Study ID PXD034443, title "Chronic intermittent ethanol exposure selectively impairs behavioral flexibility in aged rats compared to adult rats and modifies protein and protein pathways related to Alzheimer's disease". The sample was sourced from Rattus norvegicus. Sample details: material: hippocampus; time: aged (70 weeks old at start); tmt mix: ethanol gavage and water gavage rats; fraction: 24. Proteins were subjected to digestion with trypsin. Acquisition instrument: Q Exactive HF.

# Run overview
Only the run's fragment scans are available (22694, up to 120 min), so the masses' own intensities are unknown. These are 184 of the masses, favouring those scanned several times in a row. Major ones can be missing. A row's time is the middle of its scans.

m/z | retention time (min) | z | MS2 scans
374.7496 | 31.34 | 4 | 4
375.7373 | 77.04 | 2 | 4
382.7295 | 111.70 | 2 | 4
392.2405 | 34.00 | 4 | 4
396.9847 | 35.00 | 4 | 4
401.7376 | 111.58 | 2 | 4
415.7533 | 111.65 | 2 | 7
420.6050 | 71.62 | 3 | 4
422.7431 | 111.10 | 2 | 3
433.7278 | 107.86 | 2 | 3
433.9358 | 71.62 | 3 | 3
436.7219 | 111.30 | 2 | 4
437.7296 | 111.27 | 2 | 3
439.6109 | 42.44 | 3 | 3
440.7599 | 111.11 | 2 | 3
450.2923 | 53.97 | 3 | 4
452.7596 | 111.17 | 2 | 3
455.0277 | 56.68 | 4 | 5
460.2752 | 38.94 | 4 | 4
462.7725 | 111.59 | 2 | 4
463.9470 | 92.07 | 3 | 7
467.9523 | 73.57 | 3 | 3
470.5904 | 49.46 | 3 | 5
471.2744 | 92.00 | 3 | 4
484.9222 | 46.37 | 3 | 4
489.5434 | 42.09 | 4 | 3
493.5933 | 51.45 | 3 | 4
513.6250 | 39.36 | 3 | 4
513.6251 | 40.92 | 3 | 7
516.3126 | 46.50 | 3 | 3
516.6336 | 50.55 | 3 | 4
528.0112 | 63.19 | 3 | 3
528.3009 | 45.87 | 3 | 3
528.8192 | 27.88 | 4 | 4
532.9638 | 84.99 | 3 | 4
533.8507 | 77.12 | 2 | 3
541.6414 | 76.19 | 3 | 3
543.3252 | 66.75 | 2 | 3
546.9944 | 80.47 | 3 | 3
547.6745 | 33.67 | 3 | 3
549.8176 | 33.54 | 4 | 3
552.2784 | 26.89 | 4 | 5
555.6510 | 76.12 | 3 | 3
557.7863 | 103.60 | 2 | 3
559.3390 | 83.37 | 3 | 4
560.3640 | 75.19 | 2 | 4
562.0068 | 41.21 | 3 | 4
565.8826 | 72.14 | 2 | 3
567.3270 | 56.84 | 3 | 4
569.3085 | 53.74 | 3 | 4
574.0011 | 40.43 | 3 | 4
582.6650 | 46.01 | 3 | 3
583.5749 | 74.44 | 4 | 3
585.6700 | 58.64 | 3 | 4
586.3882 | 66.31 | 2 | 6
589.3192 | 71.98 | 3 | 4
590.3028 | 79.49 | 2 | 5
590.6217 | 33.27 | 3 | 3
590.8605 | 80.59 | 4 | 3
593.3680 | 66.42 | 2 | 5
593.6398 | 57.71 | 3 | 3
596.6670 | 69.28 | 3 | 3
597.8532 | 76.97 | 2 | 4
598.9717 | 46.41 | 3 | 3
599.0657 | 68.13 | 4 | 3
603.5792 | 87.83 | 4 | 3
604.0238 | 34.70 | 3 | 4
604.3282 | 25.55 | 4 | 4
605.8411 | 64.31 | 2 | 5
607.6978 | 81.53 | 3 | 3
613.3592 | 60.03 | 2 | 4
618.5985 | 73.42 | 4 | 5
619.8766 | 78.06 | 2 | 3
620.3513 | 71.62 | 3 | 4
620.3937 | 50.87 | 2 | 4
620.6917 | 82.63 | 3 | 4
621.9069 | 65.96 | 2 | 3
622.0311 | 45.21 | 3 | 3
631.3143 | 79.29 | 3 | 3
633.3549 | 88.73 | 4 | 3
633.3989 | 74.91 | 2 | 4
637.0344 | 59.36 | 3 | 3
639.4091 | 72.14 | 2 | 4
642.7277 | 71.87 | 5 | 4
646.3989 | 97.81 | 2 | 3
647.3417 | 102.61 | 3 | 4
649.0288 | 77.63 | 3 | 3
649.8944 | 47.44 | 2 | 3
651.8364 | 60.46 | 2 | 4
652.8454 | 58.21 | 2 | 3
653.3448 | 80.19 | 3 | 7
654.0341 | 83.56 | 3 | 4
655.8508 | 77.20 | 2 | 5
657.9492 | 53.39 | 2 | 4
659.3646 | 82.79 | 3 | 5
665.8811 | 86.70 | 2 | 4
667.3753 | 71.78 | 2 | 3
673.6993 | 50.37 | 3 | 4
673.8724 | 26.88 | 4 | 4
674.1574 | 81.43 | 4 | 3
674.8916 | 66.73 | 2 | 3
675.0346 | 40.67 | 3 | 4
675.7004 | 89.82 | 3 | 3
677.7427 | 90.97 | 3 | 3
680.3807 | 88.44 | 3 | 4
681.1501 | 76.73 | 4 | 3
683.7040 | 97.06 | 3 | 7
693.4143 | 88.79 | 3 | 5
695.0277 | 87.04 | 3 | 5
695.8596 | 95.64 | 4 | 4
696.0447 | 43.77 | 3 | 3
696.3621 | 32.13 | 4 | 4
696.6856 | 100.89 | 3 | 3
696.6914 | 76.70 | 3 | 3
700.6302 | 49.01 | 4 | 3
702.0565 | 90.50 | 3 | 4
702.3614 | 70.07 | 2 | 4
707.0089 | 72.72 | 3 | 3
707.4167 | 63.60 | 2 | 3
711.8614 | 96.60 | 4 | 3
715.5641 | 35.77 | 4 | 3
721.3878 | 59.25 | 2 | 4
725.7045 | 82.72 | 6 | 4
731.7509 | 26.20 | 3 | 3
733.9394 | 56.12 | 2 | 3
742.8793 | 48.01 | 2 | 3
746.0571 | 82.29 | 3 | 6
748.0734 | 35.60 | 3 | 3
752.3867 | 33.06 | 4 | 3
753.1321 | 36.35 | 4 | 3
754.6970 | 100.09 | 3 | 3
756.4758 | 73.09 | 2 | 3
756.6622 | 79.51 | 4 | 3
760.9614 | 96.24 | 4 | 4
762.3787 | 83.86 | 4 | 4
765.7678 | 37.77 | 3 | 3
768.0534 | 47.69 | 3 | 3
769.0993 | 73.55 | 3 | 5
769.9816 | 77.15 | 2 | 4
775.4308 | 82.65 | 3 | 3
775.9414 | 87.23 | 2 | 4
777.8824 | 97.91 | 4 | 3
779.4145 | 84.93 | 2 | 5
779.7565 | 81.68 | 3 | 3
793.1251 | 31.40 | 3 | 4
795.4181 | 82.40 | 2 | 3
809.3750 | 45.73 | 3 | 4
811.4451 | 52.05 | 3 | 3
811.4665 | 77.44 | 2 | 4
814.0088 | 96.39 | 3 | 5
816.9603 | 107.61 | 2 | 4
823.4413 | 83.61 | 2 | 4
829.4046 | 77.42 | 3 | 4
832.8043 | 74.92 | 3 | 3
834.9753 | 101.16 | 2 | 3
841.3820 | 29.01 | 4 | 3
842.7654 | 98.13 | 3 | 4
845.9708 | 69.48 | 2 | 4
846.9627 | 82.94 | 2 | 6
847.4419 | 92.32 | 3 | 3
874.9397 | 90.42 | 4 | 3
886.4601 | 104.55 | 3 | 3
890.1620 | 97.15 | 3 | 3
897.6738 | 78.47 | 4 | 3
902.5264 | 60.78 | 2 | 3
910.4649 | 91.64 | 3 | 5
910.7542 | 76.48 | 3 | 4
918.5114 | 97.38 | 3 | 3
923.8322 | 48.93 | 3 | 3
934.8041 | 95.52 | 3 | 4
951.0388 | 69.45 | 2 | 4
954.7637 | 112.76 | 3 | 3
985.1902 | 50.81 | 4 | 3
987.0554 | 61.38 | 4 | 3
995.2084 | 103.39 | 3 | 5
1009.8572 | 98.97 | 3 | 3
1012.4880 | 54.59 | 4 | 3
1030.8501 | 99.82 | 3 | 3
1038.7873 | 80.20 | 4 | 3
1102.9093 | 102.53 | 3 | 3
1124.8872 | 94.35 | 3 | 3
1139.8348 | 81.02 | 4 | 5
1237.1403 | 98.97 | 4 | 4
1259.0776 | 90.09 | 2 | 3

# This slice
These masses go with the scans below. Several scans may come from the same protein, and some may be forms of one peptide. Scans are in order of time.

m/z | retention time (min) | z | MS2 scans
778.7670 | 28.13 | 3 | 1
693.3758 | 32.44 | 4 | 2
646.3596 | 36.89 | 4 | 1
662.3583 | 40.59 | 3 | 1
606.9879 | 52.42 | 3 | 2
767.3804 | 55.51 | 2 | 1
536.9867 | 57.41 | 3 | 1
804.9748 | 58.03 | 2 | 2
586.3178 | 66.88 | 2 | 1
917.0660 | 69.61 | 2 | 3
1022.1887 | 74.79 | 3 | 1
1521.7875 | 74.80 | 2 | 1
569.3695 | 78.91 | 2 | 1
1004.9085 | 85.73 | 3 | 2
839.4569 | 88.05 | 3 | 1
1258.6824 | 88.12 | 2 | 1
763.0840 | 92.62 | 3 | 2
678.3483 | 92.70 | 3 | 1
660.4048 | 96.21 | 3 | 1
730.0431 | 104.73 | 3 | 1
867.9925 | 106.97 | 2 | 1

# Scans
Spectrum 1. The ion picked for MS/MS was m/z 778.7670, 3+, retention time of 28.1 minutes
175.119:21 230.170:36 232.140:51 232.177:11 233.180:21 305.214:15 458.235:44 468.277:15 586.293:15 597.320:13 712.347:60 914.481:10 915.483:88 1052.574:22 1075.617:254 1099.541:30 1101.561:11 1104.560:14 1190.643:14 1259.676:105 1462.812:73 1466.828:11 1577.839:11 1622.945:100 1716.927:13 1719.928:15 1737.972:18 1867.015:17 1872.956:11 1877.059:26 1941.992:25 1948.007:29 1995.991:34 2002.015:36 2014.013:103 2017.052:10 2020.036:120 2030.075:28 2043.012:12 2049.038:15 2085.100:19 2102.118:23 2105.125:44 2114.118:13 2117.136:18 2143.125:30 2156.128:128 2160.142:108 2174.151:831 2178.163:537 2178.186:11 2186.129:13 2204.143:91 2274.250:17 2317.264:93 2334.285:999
Peaks accounted for: y1 +R = 175.119; y2 +G = 232.140; y4 +PE = 458.235; y5 +Q = 586.293; y7 +GK(+304.21) = 1075.617; y8 +D = 1190.643; y9 +K(+304.21) = 1622.945; y10 +D = 1737.972; y11 +E = 1867.015; b1 +(+304.21)-Y = 468.277; b2 +E = 597.320; b3 +D = 712.347; b5 +K(+304.21)D = 1259.676; b8 +GK(+304.21)Q = 1877.059; p = 2334.285; intact tag = 305.214
Best match: (+304.21)-YEDK(+304.21)DGK(+304.21)QPEGR
How sure: very strong

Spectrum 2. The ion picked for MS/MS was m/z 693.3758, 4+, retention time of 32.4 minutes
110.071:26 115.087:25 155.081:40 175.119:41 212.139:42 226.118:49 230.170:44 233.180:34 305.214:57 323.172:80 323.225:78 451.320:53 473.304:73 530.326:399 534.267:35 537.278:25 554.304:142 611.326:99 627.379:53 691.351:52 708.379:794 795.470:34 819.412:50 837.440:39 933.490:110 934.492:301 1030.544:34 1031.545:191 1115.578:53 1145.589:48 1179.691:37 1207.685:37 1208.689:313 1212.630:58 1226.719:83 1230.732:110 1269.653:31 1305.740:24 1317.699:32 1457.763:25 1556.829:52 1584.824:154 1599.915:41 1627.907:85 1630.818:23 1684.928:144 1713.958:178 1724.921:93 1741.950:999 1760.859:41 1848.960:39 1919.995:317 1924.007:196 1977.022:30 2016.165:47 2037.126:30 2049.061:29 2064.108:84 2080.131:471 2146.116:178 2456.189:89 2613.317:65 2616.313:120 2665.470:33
Peaks accounted for: y1 +R = 175.119; y5 = 554.304; y6 +G = 611.326; y7 +P = 708.379; y9 +PQ = 933.490; y10 +P = 1030.544; b2 +(+304.21)-PA = 473.304; b3 +G = 530.326; b4 +P = 627.379; b6 +PA = 795.470; b9 +QQR = 1207.685; y5-NH3 = 537.278; y7-NH3 = 691.351; y8-NH3 = 819.412; a9 = 1179.691; int(AGP) = 226.118; int(PPQ) = 323.172; int(PPPQGG) = 534.267; intact tag = 305.214
Best match: (+304.21)-PAGPPAQQRPPPQGGPPQPGPGPQR
How sure: strong

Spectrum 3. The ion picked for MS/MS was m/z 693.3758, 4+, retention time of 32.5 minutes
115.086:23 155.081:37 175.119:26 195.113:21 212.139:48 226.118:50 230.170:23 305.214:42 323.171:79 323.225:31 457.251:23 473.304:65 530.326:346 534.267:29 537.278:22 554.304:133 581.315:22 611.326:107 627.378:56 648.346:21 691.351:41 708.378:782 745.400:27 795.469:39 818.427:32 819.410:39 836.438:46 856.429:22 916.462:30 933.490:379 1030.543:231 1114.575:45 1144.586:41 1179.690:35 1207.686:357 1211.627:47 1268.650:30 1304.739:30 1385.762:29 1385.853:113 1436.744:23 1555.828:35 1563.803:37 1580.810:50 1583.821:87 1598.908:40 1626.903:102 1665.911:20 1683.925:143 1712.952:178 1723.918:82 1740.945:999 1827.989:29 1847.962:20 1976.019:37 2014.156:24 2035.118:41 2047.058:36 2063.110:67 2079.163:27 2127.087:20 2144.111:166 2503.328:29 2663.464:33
Same precursor as scan 2 and at about the same time. Shared peaks include scan 2's b6, b9, y1, y5, y6, y7, y9 and y10.
Peaks accounted for: y1 +R = 175.119; y4 +GPQ = 457.251; y5 +P = 554.304; y6 +G = 611.326; y7 +P = 708.378; y8 +Q = 836.438; y9 +P = 933.490; y10 +P = 1030.543; y12 +GG = 1144.586; y16 = 1563.803; y18 +QR = 1847.962; y19 +Q = 1976.019; y20 +A = 2047.058; y21 +P = 2144.111; b2 +(+304.21)-PA = 473.304; b3 +G = 530.326; b4 +P = 627.378; b6 +PA = 795.469; b9 +QQR = 1207.686; b10 +P = 1304.739; b13 +PPQ = 1626.903; b14 +G = 1683.925; b15 +G = 1740.945; b18 +PPQ = 2063.110; y5-NH3 = 537.278; y7-NH3 = 691.351; y8-NH3 = 819.410; y9-NH3 = 916.462; y21-NH3 = 2127.087; b14-H2O = 1665.911; b15-NH3 = 1723.918; a9 = 1179.690; a13 = 1598.908; a15 = 1712.952; a18 = 2035.118; int(GP) = 155.081; int(PP) = 195.113; int(PQ) = 226.118; int(PPQ) = 323.171; int(PPPQGG) = 534.267; int(PAQQR) = 581.315; intact tag = 305.214
Best match: (+304.21)-PAGPPAQQRPPPQGGPPQPGPGPQR
How sure: very strong

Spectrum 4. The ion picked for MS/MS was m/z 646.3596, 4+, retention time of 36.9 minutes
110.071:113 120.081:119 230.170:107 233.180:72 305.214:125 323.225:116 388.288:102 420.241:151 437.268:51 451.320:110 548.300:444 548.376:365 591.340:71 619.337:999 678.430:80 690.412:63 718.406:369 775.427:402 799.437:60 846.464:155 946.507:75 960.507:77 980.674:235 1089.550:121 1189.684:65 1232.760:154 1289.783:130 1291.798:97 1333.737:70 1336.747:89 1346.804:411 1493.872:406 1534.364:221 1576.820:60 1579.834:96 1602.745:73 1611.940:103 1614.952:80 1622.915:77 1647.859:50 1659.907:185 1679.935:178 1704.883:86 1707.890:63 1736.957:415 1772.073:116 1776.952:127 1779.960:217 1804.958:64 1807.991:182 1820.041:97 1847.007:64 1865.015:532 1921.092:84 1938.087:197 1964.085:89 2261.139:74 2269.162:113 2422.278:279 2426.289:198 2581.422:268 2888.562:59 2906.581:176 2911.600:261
Peaks accounted for: y1 +K(+304.21) = 451.320; y2 +P = 548.376; y3 +K(+304.21) = 980.674; y5 +HD = 1232.760; y6 +G = 1289.783; y7 +G = 1346.804; y8 +F = 1493.872; y9 +E = 1622.915; y10 +G = 1679.935; y11 +G = 1736.957; y12 +A = 1807.991; y13 +G = 1865.015; y14 +V = 1964.085; b1 +(+304.21)-D = 420.241; b2 +Q = 548.300; b3 +A = 619.337; b4 +V = 718.406; b5 +G = 775.427; b6 +A = 846.464; b8 +GG = 960.507; b9 +E = 1089.550; b14 = 1602.745; y13-H2O = 1847.007; a3 = 591.340; a4 = 690.412; Imm-H = 110.071; Imm-F = 120.081; intact tag = 305.214
Best match: (+304.21)-DQAVGAGGEFGGHDK(+304.21)PK(+304.21)
How sure: very strong

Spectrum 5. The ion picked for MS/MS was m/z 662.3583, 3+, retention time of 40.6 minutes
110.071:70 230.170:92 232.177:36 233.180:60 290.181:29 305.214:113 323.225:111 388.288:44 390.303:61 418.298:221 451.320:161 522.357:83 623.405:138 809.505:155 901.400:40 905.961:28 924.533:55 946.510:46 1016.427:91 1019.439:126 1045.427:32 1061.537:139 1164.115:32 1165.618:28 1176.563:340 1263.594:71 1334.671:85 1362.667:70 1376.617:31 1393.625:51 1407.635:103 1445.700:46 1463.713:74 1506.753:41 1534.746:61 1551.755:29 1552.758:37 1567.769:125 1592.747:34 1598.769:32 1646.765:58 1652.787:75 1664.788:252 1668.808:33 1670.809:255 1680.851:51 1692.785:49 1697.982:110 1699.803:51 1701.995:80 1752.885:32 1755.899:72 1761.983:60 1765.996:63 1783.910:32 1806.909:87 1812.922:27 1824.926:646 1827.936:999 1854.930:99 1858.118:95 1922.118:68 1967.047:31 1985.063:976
Peaks accounted for: y1 +K(+304.21) = 451.320; y2 +A = 522.357; y3 +T = 623.405; y5 +SV = 809.505; y6 +D = 924.533; y11 = 1567.769; b1 +(+304.21)-L = 418.298; b5 = 946.510; b6 +D = 1061.537; b7 +D = 1176.563; b8 +S = 1263.594; b9 +V = 1362.667; b10 +T = 1463.713; b11 +A = 1534.746; b10-H2O = 1445.700; a1 = 390.303; a9 = 1334.671; a11 = 1506.753; p = 1985.063; intact tag = 305.214
Best match: (+304.21)-LPC(+57.02)RDDDSVTAK(+304.21)
How sure: very strong

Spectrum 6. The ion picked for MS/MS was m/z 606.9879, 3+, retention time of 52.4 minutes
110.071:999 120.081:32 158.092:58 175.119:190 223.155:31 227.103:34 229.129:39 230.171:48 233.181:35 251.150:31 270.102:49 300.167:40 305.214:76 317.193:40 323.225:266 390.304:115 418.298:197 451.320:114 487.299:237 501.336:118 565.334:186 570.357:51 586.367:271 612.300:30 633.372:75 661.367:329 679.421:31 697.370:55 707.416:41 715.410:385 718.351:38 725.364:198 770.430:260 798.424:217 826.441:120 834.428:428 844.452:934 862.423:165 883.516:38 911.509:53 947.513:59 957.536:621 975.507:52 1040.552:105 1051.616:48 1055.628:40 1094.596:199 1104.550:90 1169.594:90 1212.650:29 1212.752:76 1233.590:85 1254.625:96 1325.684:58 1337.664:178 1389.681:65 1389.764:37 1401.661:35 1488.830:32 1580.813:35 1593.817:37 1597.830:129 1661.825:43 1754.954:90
Peaks accounted for: y1 +R = 175.119; y3 +AA = 317.193; y5 +GL = 487.299; y6 +V = 586.367; y7 +E = 715.410; y8 +E = 844.452; y9 +L = 957.536; y10 +H = 1094.596; y11 +C(+57.02) = 1254.625; y12 +M(+15.99) = 1401.661; b1 +(+304.21)-I = 418.298; b2 +M(+15.99) = 565.334; b3 +C(+57.02) = 725.364; b4 +H = 862.423; b5 +L = 975.507; b6 +E = 1104.550; b7 +E = 1233.590; b9 +VG = 1389.681; y1-NH3 = 158.092; y2-NH3 = 229.129; y3-NH3 = 300.167; y8-H2O = 826.441; y12-CH4SO = 1337.664; b2-CH4SO = 501.336; b3-CH4SO = 661.367; b4-CH4SO = 798.424; b5-CH4SO = 911.509; b6-CH4SO = 1040.552; b7-CH4SO = 1169.594; b9-CH4SO = 1325.684; a1 = 390.304; a3 = 697.370; a4 = 834.428; a5 = 947.513; int(HL-CO) = 223.155; int(HL) = 251.150; Imm-H = 110.071; intact tag = 305.214
Best match: (+304.21)-IM(+15.99)C(+57.02)HLEEVGLAAR
How sure: very strong

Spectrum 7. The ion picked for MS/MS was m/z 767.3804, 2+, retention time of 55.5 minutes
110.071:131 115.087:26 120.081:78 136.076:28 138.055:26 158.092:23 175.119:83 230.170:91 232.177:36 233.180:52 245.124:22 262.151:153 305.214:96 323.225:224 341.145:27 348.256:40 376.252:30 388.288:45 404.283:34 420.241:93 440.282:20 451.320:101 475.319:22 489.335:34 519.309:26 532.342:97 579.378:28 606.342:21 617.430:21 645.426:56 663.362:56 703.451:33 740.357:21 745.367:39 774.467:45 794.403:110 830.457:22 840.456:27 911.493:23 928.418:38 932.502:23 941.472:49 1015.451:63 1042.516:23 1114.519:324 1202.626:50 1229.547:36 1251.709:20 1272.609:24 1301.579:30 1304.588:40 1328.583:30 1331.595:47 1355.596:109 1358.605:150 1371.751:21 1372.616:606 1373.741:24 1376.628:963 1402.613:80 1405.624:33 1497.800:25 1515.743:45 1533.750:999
Peaks accounted for: y1 +R = 175.119; y2 +S = 262.151; y6 = 740.357; y8 +GM = 928.418; y9 +S = 1015.451; y10 +V = 1114.519; b1 +(+304.21)-D = 420.241; b2 +V = 519.309; b3 +S = 606.342; b4 +G = 663.362; b5 +M = 794.403; b6 +F = 941.472; b7 +T = 1042.516; b9 +TE = 1272.609; y1-NH3 = 158.092; y2-NH3 = 245.124; p = 1533.750; Imm-F = 120.081; intact tag = 305.214
Best match: (+304.21)-DVSGMFTTESR
How sure: very strong

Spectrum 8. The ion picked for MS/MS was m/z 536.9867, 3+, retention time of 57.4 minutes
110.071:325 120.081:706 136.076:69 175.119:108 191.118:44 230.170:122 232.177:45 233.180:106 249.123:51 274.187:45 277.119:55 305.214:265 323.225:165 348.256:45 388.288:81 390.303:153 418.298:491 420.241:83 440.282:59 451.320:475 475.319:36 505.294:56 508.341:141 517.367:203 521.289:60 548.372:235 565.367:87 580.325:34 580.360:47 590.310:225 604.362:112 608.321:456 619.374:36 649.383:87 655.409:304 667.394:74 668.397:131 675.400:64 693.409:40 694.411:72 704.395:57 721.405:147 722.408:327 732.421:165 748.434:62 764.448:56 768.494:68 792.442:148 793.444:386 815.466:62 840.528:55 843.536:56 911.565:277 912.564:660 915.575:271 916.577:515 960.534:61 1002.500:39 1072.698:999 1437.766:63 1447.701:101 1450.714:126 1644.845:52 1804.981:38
Peaks accounted for: y1 +K(+304.21) = 451.320; y2 +P = 548.372; y4 +DT = 764.448; b2 +(+304.21)-GL = 475.319; b3 +E = 604.362; b4 +A = 675.400; b5 +G = 732.421; b7 +LD = 960.534; intact tag = 305.214
Best match: (+304.21)-GLEAGLDTPK(+304.21)
How sure: strong
Apparently also in the isolation window: (+304.21)-DTSLAFESK(+304.21)/3 at m/z 535.97, with b2 = 521.289; b3 = 608.321; y3 = 667.394; b4 = 721.405; b5 = 792.442

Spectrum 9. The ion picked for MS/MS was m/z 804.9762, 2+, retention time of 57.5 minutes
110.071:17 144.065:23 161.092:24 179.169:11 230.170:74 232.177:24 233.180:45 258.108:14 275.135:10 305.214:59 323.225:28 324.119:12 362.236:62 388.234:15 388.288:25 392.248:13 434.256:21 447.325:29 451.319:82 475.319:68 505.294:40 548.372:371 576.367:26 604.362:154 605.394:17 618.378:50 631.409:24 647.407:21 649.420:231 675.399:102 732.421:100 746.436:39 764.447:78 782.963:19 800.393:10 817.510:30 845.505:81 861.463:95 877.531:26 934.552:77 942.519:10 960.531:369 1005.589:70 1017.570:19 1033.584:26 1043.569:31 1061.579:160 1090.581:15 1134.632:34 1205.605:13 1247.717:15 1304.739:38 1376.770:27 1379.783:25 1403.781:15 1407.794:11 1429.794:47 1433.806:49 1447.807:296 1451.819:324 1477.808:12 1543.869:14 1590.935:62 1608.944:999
Same neutral mass as scan 8, in a different charge state and at about the same time. The peaks in common include scan 8's b2, b3, b4, b5, b7, y1, y2 and y4.
Peaks accounted for: y1 +K(+304.21) = 451.319; y2 +P = 548.372; y3 +T = 649.420; y4 +D = 764.447; y5 +L = 877.531; y6 +G = 934.552; y7 +A = 1005.589; y8 +E = 1134.632; y9 +L = 1247.717; b1 +(+304.21)-G = 362.236; b2 +L = 475.319; b3 +E = 604.362; b4 +A = 675.399; b5 +G = 732.421; b6 +L = 845.505; b7 +D = 960.531; b8 +T = 1061.579; y3-H2O = 631.409; y4-H2O = 746.436; b7-H2O = 942.519; b8-H2O = 1043.569; a2 = 447.325; a3 = 576.367; a4 = 647.407; a6 = 817.510; a8 = 1033.584; p = 1608.944; int(EAG) = 258.108; intact tag = 305.214
Best match: (+304.21)-GLEAGLDTPK(+304.21)
How sure: very strong

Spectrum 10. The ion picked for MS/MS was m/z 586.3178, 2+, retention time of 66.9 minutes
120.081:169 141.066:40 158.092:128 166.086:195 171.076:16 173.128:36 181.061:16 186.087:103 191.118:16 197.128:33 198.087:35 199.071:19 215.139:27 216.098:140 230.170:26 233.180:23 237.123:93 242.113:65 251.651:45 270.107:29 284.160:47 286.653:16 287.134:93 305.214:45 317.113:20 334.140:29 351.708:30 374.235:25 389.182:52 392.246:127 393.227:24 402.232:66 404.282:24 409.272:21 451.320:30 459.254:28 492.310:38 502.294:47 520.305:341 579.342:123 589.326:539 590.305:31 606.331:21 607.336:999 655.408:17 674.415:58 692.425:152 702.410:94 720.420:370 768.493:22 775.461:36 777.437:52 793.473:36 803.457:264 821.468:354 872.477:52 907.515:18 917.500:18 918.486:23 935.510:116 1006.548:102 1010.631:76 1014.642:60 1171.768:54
Peaks accounted for: y1 +F = 166.086; y2 +A = 237.123; b1 +(+304.21)-S = 392.246; b2 +Q = 520.305; b3 +S = 607.336; b4 +L = 720.420; b5 +T = 821.468; b6 +N = 935.510; b7 +A = 1006.548; y3-NH3 = 334.140; b2-H2O = 502.294; b3-H2O = 589.326; b3-NH3 = 590.305; b4-H2O = 702.410; b5-H2O = 803.457; b6-H2O = 917.500; b6-NH3 = 918.486; a2 = 492.310; a3 = 579.342; a4 = 692.425; a5 = 793.473; a6 = 907.515; int(NA-CO) = 158.092; int(NA) = 186.087; int(LT-H2O) = 197.128; int(QS-H2O) = 198.087; int(LT) = 215.139; int(QS) = 216.098; int(TNA) = 287.134; Imm-F = 120.081; intact tag = 305.214
Best match: (+304.21)-SQSLTNAF
How sure: very strong

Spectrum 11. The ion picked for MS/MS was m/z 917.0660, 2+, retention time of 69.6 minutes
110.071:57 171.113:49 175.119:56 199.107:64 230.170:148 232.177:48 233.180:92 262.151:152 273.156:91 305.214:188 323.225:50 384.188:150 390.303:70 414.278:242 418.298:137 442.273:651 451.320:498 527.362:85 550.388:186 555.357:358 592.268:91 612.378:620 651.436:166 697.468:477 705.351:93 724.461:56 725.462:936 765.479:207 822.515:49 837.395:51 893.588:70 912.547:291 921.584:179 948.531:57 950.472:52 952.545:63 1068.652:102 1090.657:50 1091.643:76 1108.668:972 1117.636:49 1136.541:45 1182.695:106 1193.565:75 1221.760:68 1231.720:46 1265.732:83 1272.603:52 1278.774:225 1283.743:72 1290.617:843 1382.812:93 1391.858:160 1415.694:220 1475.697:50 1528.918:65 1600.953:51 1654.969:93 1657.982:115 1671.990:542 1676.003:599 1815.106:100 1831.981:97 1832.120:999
Peaks accounted for: y1 +K(+304.21) = 451.320; y2 +V = 550.388; y3 +T = 651.436; y4 +N = 765.479; y5 +F = 912.547; y7 +PV = 1108.668; y8 +L = 1221.760; y9 +G = 1278.774; y10 +L = 1391.858; b1 +(+304.21)-H = 442.273; b2 +L = 555.357; b3 +G = 612.378; b4 +L = 725.462; b5 +P = 822.515; b6 +V = 921.584; b7 +F = 1068.652; b8 +N = 1182.695; b9 +T = 1283.743; b10 +V = 1382.812; y7-H2O = 1090.657; y7-NH3 = 1091.643; b9-H2O = 1265.732; a1 = 414.278; a2 = 527.362; a4 = 697.468; a6 = 893.588; int(LG) = 171.113; Imm-H = 110.071; intact tag = 305.214
Best match: (+304.21)-HLGLPVFNTVK(+304.21)
How sure: very strong

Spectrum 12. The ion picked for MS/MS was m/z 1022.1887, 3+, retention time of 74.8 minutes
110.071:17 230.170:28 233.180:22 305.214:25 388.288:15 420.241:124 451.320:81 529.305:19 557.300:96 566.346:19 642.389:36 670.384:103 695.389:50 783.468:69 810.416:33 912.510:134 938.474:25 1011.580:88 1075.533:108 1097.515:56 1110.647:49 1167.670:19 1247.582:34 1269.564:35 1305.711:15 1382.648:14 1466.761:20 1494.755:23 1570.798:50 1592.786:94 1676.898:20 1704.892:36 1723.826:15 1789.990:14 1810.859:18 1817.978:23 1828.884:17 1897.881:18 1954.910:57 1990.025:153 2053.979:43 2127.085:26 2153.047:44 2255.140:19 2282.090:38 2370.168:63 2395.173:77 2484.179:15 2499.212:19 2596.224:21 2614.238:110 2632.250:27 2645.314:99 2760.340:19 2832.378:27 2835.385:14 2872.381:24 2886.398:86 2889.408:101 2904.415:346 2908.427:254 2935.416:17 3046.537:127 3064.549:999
Peaks accounted for: none made
Best match: unidentified

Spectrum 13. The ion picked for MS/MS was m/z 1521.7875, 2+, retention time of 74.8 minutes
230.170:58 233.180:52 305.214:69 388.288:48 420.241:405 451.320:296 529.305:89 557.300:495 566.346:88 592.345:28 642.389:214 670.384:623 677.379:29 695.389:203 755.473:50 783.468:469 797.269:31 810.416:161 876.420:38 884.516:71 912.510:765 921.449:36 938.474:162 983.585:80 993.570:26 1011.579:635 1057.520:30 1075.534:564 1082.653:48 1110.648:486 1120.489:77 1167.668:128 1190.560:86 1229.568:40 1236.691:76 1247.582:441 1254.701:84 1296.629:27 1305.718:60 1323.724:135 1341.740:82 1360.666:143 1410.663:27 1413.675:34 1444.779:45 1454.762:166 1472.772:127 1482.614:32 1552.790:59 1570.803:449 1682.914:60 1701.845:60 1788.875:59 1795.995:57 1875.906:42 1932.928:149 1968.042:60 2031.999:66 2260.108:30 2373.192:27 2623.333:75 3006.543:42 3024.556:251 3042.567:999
Peaks accounted for: y1 +K(+304.21) = 451.320; y2 +D = 566.346; y3 +E = 695.389; y4 +D = 810.416; y5 +Q = 938.474; y6 +H = 1075.534; y7 +D = 1190.560; y8 +G = 1247.582; y9 +I = 1360.666; y11 +PL = 1570.803; y12 +M = 1701.845; y13 +S = 1788.875; y14 +S = 1875.906; y15 +G = 1932.928; y16 +V = 2031.999; y18 +EV = 2260.108; y19 +I = 2373.192; y21 +HI = 2623.333; b1 +(+304.21)-D = 420.241; b2 +H = 557.300; b3 +I = 670.384; b4 +I = 783.468; b5 +E = 912.510; b6 +V = 1011.579; b7 +V = 1110.648; b8 +G = 1167.668; b9 +S = 1254.701; b10 +S = 1341.740; b11 +M = 1472.772; b13 +PL = 1682.914; b14 +I = 1795.995; b16 +GD = 1968.042; b21++ = 1296.629; y3-H2O = 677.379; y5-NH3 = 921.449; y6-H2O = 1057.520; y8-H2O = 1229.568; y11-H2O = 1552.790; b6-H2O = 993.570; b9-H2O = 1236.691; b10-H2O = 1323.724; b11-H2O = 1454.762; a2 = 529.305; a3 = 642.389; a4 = 755.473; a5 = 884.516; a6 = 983.585; a7 = 1082.653; a11 = 1444.779; p = 3042.567; intact tag = 305.214
Best match: (+304.21)-DHIIEVVGSSMPLIGDHQDEDK(+304.21)
How sure: very strong

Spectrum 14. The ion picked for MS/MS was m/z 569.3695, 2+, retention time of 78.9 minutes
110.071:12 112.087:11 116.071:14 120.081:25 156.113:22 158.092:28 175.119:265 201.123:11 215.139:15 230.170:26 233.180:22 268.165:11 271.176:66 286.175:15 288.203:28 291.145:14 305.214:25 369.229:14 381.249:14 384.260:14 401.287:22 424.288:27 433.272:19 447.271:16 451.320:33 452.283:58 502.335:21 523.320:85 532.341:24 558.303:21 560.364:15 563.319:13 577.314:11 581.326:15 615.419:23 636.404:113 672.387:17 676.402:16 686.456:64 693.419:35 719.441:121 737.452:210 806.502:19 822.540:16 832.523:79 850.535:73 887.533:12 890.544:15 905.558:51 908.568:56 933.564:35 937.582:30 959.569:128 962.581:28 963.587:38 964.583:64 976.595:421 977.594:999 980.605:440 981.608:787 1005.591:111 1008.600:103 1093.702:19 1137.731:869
Peaks accounted for: y1 +R = 175.119; y2 +I = 288.203; y3 +I = 401.287; y4 +T = 502.335; y5 +L = 615.419; y6 +A = 686.456; b1 +(+304.21)-F = 452.283; b2 +A = 523.320; b3 +L = 636.404; b4 +T = 737.452; b5 +I = 850.535; y1-NH3 = 158.092; y2-NH3 = 271.176; y3-NH3 = 384.260; b4-H2O = 719.441; b5-H2O = 832.523; a1 = 424.288; a5 = 822.540; p-H2O++ = 560.364; p = 1137.731; int(ALT-H2O) = 268.165; int(ALT) = 286.175; Imm-R-NH3 = 112.087; Imm-F = 120.081; intact tag = 305.214
Best match: (+304.21)-FALTIIR
How sure: strong
Other possibilities: (+304.21)-FALTLLR - very weak

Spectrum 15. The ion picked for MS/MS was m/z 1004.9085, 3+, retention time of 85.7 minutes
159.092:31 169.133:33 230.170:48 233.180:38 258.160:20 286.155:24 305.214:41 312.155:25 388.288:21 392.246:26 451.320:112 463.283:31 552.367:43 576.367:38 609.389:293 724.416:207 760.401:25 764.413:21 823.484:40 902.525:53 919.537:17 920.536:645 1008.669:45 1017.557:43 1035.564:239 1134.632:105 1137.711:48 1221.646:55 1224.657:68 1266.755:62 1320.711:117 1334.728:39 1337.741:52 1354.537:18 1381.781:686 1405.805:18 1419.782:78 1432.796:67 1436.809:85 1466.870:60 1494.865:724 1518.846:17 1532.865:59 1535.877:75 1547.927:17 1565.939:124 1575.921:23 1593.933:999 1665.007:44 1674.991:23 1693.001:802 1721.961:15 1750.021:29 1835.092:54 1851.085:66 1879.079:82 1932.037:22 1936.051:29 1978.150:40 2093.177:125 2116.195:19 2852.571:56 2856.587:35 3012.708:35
Peaks accounted for: y1 +K(+304.21) = 451.320; y2 +T = 552.367; y3 +G = 609.389; y4 +D = 724.416; y5 +V = 823.484; y6 +P = 920.536; y7 +D = 1035.564; y8 +V = 1134.632; y9 +W = 1320.711; y10 +V = 1419.782; y11 +V = 1518.846; b1 +(+304.21)-S = 392.246; b2 +A = 463.283; b3 +I = 576.367; b4 +K(+304.21) = 1008.669; b5 +E = 1137.711; b6 +E = 1266.755; b7 +D = 1381.781; b8 +L = 1494.865; b9 +V = 1593.933; b10 +V = 1693.001; b11 +W = 1879.079; b12 +V = 1978.150; b13 +D = 2093.177; y6-H2O = 902.525; y7-H2O = 1017.557; b9-H2O = 1575.921; b10-H2O = 1674.991; a8 = 1466.870; a9 = 1565.939; a10 = 1665.007; a11 = 1851.085; p = 3012.708; int(VW-CO) = 258.160; int(VW) = 286.155; int(VDP) = 312.155; Imm-W = 159.092; intact tag = 305.214
Best match: (+304.21)-SAIK(+304.21)EEDLVVWVDPVDGTK(+304.21)
How sure: very strong

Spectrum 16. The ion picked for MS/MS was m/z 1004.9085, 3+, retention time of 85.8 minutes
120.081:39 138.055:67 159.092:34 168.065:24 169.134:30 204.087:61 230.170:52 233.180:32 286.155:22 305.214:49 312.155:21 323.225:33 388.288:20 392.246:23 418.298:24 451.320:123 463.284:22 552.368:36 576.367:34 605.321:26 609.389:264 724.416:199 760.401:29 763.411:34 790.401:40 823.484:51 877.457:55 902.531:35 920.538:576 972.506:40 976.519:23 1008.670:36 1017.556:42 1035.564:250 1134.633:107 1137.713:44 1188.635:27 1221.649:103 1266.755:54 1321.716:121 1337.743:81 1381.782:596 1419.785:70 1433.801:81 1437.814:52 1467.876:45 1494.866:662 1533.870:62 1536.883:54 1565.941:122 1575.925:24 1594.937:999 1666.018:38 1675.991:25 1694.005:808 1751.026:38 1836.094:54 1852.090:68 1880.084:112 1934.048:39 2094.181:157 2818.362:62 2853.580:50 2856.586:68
Same precursor as scan 15 and at about the same time. The peaks in common include scan 15's y2, y3, y4, y5, y6, y7, y8 and y10.
Peaks accounted for: y1 +K(+304.21) = 451.320; y2 +T = 552.368; y3 +G = 609.389; y4 +D = 724.416; y5 +V = 823.484; y6 +P = 920.538; y7 +D = 1035.564; y8 +V = 1134.633; y10 +VW = 1419.785; b1 +(+304.21)-S = 392.246; b2 +A = 463.284; b3 +I = 576.367; b4 +K(+304.21) = 1008.670; b5 +E = 1137.713; b6 +E = 1266.755; b7 +D = 1381.782; b8 +L = 1494.866; y6-H2O = 902.531; y7-H2O = 1017.556; b9-H2O = 1575.925; int(VW) = 286.155; int(VDP) = 312.155; Imm-W = 159.092; intact tag = 305.214
Best match: (+304.21)-SAIK(+304.21)EEDLVVWVDPVDGTK(+304.21)
How sure: very strong

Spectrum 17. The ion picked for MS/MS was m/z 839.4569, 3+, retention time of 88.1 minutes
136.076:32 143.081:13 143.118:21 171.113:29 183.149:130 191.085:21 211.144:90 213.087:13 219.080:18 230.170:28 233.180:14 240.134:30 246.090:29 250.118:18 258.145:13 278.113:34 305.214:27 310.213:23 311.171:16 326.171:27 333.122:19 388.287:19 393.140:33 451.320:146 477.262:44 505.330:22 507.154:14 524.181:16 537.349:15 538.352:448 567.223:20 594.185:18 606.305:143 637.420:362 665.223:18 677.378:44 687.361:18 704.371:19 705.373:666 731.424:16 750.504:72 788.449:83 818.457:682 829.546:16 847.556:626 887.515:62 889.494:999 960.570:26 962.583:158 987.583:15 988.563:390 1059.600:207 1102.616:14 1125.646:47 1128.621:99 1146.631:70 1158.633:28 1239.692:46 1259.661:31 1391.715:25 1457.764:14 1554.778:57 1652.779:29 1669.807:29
Peaks accounted for: y1 +K(+304.21) = 451.320; y2 +S = 538.352; y3 +V = 637.420; y4 +I = 750.504; y5 +P = 847.556; y6 +D = 962.583; y7 +Y = 1125.646; y8 +N = 1239.692; y10 +SM = 1457.764; b2 +(+304.21)-GD = 477.262; b3 +E = 606.305; b4 +V = 705.373; b5 +I = 818.457; b6 +A = 889.494; b7 +V = 988.563; b8 +A = 1059.600; b9 +S = 1146.631; b11 +MN = 1391.715; b12 +Y = 1554.778; b13 +D = 1669.807; y5-H2O = 829.546; b4-H2O = 687.361; b9-H2O = 1128.621; b10-H2O = 1259.661; b13-NH3 = 1652.779; a4 = 677.378; a7 = 960.570; int(AV-CO) = 143.118; int(AV) = 171.113; int(PI-CO) = 183.149; int(SM-CO) = 191.085; int(PI) = 211.144; int(DP) = 213.087; int(SM) = 219.080; int(VAS-H2O) = 240.134; int(MN) = 246.090; int(NY-CO) = 250.118; int(VAS) = 258.145; int(NY) = 278.113; int(PIV) = 310.213; int(DPI) = 326.171; int(SMN) = 333.122; int(NYD) = 393.140; int(MNYD) = 524.181; Imm-Y = 136.076; intact tag = 305.214
Best match: (+304.21)-GDEVIAVASMNYDPIVSK(+304.21)
How sure: very strong

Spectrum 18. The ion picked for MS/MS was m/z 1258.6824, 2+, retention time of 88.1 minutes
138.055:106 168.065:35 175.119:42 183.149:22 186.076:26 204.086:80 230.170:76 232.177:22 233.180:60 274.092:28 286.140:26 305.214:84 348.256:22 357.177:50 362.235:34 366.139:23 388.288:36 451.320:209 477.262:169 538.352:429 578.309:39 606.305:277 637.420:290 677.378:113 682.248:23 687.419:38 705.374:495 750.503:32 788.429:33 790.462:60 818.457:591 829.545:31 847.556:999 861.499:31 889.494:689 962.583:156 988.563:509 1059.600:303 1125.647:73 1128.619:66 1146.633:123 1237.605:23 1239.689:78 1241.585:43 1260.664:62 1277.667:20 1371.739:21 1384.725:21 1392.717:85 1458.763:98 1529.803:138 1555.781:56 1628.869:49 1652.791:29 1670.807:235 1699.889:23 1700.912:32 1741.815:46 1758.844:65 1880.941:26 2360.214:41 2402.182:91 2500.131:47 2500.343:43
The same neutral mass as scan 17, in a different charge state and at about the same time. The peaks in common include scan 17's y1, y2, y3, y4, y5, y6, y7 and y8.
Peaks accounted for: y1 +K(+304.21) = 451.320; y2 +S = 538.352; y3 +V = 637.420; y4 +I = 750.503; y5 +P = 847.556; y6 +D = 962.583; y7 +Y = 1125.647; y8 +N = 1239.689; b1 +(+304.21)-G = 362.235; b2 +D = 477.262; b3 +E = 606.305; b4 +V = 705.374; b5 +I = 818.457; b6 +A = 889.494; b7 +V = 988.563; b8 +A = 1059.600; b9 +S = 1146.633; b10 +M = 1277.667; y5-H2O = 829.545; b9-H2O = 1128.619; b13-NH3 = 1652.791; a3 = 578.309; a4 = 677.378; a5 = 790.462; a6 = 861.499; intact tag = 305.214
Best match: (+304.21)-GDEVIAVASMNYDPIVSK(+304.21)
How sure: very strong

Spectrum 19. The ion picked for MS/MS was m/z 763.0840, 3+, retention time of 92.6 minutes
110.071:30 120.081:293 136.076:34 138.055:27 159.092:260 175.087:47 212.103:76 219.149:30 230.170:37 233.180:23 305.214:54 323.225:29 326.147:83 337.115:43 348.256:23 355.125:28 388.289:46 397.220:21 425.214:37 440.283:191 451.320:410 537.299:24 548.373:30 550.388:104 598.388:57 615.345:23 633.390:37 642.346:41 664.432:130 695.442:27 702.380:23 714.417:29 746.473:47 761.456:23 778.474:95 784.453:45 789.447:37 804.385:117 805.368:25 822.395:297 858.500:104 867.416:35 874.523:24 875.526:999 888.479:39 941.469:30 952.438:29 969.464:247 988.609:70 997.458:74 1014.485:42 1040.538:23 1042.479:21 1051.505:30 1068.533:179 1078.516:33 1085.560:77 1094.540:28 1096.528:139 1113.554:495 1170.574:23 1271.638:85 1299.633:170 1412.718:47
Peaks accounted for: none made
Best match: no confident match

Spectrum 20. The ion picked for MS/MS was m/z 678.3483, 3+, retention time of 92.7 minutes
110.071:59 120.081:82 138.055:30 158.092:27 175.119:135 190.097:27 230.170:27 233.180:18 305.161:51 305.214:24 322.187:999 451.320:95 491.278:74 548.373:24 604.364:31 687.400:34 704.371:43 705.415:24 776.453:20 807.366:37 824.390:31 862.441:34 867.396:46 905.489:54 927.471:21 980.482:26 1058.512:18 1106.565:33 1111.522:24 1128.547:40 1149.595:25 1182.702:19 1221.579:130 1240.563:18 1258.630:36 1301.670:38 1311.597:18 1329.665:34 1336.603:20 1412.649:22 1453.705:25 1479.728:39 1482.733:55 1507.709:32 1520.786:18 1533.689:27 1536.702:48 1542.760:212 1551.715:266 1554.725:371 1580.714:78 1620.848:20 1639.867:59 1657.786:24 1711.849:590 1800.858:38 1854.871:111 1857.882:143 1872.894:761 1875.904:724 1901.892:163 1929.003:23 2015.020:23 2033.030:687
Peaks accounted for: y1 +R = 175.119; y2 +F = 322.187; y6 = 704.371; y8 +SA = 862.441; y10 +MI = 1106.565; y14 = 1542.760; y15 +D = 1657.786; b2 +(+304.21)-AD = 491.278; b3 +L = 604.364; b4 +T = 705.415; b5 +A = 776.453; b6 +E(+21.98) = 927.471; b7 +M = 1058.512; b9 +IS = 1258.630; b10 +A = 1329.665; b14 = 1711.849; y1-NH3 = 158.092; y2-NH3 = 305.161; y11-NH3 = 1240.563; y12-NH3 = 1311.597; y13-NH3 = 1412.649; b4-H2O = 687.400; a10 = 1301.670; p = 2033.030; Imm-F = 120.081; intact tag = 305.214
Best match: (+304.21)-ADLTAEMISAPLGDFR with a sodium ion in place of a proton (+21.982 Da) (unlocalised)
How sure: strong

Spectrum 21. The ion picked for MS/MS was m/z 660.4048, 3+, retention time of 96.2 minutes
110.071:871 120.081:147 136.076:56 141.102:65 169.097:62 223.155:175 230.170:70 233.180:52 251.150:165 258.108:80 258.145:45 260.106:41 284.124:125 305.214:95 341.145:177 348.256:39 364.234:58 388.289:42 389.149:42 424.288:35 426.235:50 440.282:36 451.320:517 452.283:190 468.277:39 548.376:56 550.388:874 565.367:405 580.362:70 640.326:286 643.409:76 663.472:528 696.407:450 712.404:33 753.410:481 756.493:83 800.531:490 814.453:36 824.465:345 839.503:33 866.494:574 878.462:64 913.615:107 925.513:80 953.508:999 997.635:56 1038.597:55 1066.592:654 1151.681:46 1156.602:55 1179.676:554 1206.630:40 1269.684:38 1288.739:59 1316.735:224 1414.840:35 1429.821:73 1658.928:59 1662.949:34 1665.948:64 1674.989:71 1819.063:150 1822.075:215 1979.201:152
Peaks accounted for: y1 +K(+304.21) = 451.320; y2 +V = 550.388; y3 +I = 663.472; y4 +H = 800.531; y5 +L = 913.615; y9 = 1414.840; b1 +(+304.21)-F = 452.283; b2 +I = 565.367; b3 +M = 696.407; b4 +Q = 824.465; b5 +E = 953.508; b6 +L = 1066.592; b7 +L = 1179.676; b8 +H = 1316.735; b9 +I = 1429.821; a1 = 424.288; a5 = 925.513; a6 = 1038.597; a7 = 1151.681; a8 = 1288.739; p = 1979.201; int(LH-CO) = 223.155; int(LH) = 251.150; int(QE) = 258.108; int(MQ) = 260.106; int(LLH) = 364.234; int(MQE) = 389.149; Imm-H = 110.071; Imm-F = 120.081; intact tag = 305.214
Best match: (+304.21)-FIMQELLHIVK(+304.21)
How sure: very strong

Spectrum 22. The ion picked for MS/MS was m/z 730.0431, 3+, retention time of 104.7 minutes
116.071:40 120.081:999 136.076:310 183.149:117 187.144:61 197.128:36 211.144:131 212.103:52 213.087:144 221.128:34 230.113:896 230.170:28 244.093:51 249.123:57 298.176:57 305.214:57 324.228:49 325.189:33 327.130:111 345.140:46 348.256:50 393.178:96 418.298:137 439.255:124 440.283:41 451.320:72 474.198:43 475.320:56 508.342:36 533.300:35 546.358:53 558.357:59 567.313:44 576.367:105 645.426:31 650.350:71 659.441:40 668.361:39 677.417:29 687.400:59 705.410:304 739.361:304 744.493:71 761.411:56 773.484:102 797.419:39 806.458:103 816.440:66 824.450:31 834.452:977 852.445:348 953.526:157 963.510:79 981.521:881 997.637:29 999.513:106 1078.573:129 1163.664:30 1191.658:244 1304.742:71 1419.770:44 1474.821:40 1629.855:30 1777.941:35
Peaks accounted for: y2 +PN = 230.113; y3 +Y = 393.178; b1 +(+304.21)-L = 418.298; b2 +G = 475.320; b3 +T = 576.367; b4 +E = 705.410; b5 +E = 834.452; b6 +F = 981.521; b7 +P = 1078.573; b8 +L = 1191.658; b9 +I = 1304.742; b10 +D = 1419.770; y2-H2O = 212.103; y2-NH3 = 213.087; b3-H2O = 558.357; b4-H2O = 687.400; b5-H2O = 816.440; b6-H2O = 963.510; b13-H2O = 1777.941; a4 = 677.417; a5 = 806.458; a6 = 953.526; a8 = 1163.664; int(PL-CO) = 183.149; int(PL) = 211.144; int(TF-CO) = 221.128; int(DQ) = 244.093; int(TF) = 249.123; int(PLI) = 324.228; int(DQT-H2O) = 327.130; int(DQT) = 345.140; int(PLID) = 439.255; int(PLIDQ) = 567.313; int(PLIDQT) = 668.361; Imm-F = 120.081; Imm-Y = 136.076; intact tag = 305.214
Best match: (+304.21)-LGTEEFPLIDQTFYPN
How sure: very strong

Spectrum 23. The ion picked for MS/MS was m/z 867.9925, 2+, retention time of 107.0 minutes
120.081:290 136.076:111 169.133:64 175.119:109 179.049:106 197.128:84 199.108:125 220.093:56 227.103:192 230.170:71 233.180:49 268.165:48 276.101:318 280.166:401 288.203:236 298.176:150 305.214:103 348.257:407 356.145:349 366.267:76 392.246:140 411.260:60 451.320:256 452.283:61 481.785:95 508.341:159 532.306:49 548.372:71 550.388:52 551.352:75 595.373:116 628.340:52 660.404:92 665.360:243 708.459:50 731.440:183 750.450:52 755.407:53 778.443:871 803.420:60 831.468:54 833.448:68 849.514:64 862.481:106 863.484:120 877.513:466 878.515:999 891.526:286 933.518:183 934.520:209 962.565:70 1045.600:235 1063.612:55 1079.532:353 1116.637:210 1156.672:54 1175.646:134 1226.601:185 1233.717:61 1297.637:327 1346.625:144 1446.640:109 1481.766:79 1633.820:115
Peaks accounted for: y1 +C(+57.02) = 179.049; y2 +P = 276.101; b1 +(+304.21)-S = 392.246; b3 +WS = 665.360; b4 +I = 778.443; b5 +I = 891.526; b6 +A = 962.565; b7 +T = 1063.612; b9 +AV = 1233.717; y7-H2O = 755.407; b7-H2O = 1045.600; b8-H2O = 1116.637; a4 = 750.450; intact tag = 305.214
Best match: (+304.21)-SWSIIATAVLLPC(+57.02)
How sure: very strong

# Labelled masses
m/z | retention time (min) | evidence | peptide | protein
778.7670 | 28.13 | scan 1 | (+304.21)-YEDK(+304.21)DGK(+304.21)QPEGR | Akr7a2
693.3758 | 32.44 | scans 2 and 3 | (+304.21)-PAGPPAQQRPPPQGGPPQPGPGPQR | Syn1
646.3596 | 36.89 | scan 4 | (+304.21)-DQAVGAGGEFGGHDK(+304.21)PK(+304.21) | Slc32a1
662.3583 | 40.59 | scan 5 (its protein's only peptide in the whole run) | (+304.21)-LPC(+57.02)RDDDSVTAK(+304.21) | Git2 (rests on one peptide)
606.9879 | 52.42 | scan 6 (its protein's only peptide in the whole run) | (+304.21)-IM(+15.99)C(+57.02)HLEEVGLAAR | Hdac6 (rests on one peptide)
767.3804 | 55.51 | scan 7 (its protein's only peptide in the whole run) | (+304.21)-DVSGMFTTESR | Cpsf1 (rests on one peptide)
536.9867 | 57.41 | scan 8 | (+304.21)-GLEAGLDTPK(+304.21) | Elfn2
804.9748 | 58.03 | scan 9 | (+304.21)-GLEAGLDTPK(+304.21) | Elfn2
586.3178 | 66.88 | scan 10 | (+304.21)-SQSLTNAF | Syn1 (or a close relative)
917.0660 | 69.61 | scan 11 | (+304.21)-HLGLPVFNTVK(+304.21) | Suclg1
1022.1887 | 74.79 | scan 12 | unknown | -
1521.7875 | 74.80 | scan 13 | (+304.21)-DHIIEVVGSSMPLIGDHQDEDK(+304.21) | Syn1
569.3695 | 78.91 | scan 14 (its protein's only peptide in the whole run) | (+304.21)-FALTIIR | Tigar (rests on one peptide)
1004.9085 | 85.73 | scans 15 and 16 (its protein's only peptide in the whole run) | (+304.21)-SAIK(+304.21)EEDLVVWVDPVDGTK(+304.21) | Bpnt1 (rests on one peptide)
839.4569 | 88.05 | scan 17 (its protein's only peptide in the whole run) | (+304.21)-GDEVIAVASMNYDPIVSK(+304.21) | Aifm3 (rests on one peptide)
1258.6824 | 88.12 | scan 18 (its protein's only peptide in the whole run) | (+304.21)-GDEVIAVASMNYDPIVSK(+304.21) | Aifm3 (rests on one peptide)
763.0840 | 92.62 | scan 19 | unknown | -
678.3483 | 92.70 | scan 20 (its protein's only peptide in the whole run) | (+304.21)-ADLTAEMISAPLGDFR and a sodium ion in place of a proton (+21.982 Da), position not fixed by the fragments | Cdc42ep4 (rests on one peptide)
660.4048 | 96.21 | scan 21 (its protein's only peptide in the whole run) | (+304.21)-FIMQELLHIVK(+304.21) | Ipo8 (rests on one peptide)
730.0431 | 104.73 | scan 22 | (+304.21)-LGTEEFPLIDQTFYPN | Syn1
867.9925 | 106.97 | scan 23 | (+304.21)-SWSIIATAVLLPC(+57.02) | Slc32a1

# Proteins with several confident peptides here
- Scans 2, 3, 10, 13 and 22: 4 peptides of Synapsin-1 (Syn1, P09951). These scans cover residues 239-254, 382-403, 450-474 and 662-669 of its 704 residues. 1 of the peptides could also come from a close relative.
- Scans 4 and 23: 2 peptides of Vesicular inhibitory amino acid transporter (Slc32a1, O35458). These scans cover residues 99-115 and 242-254 of its 525 residues.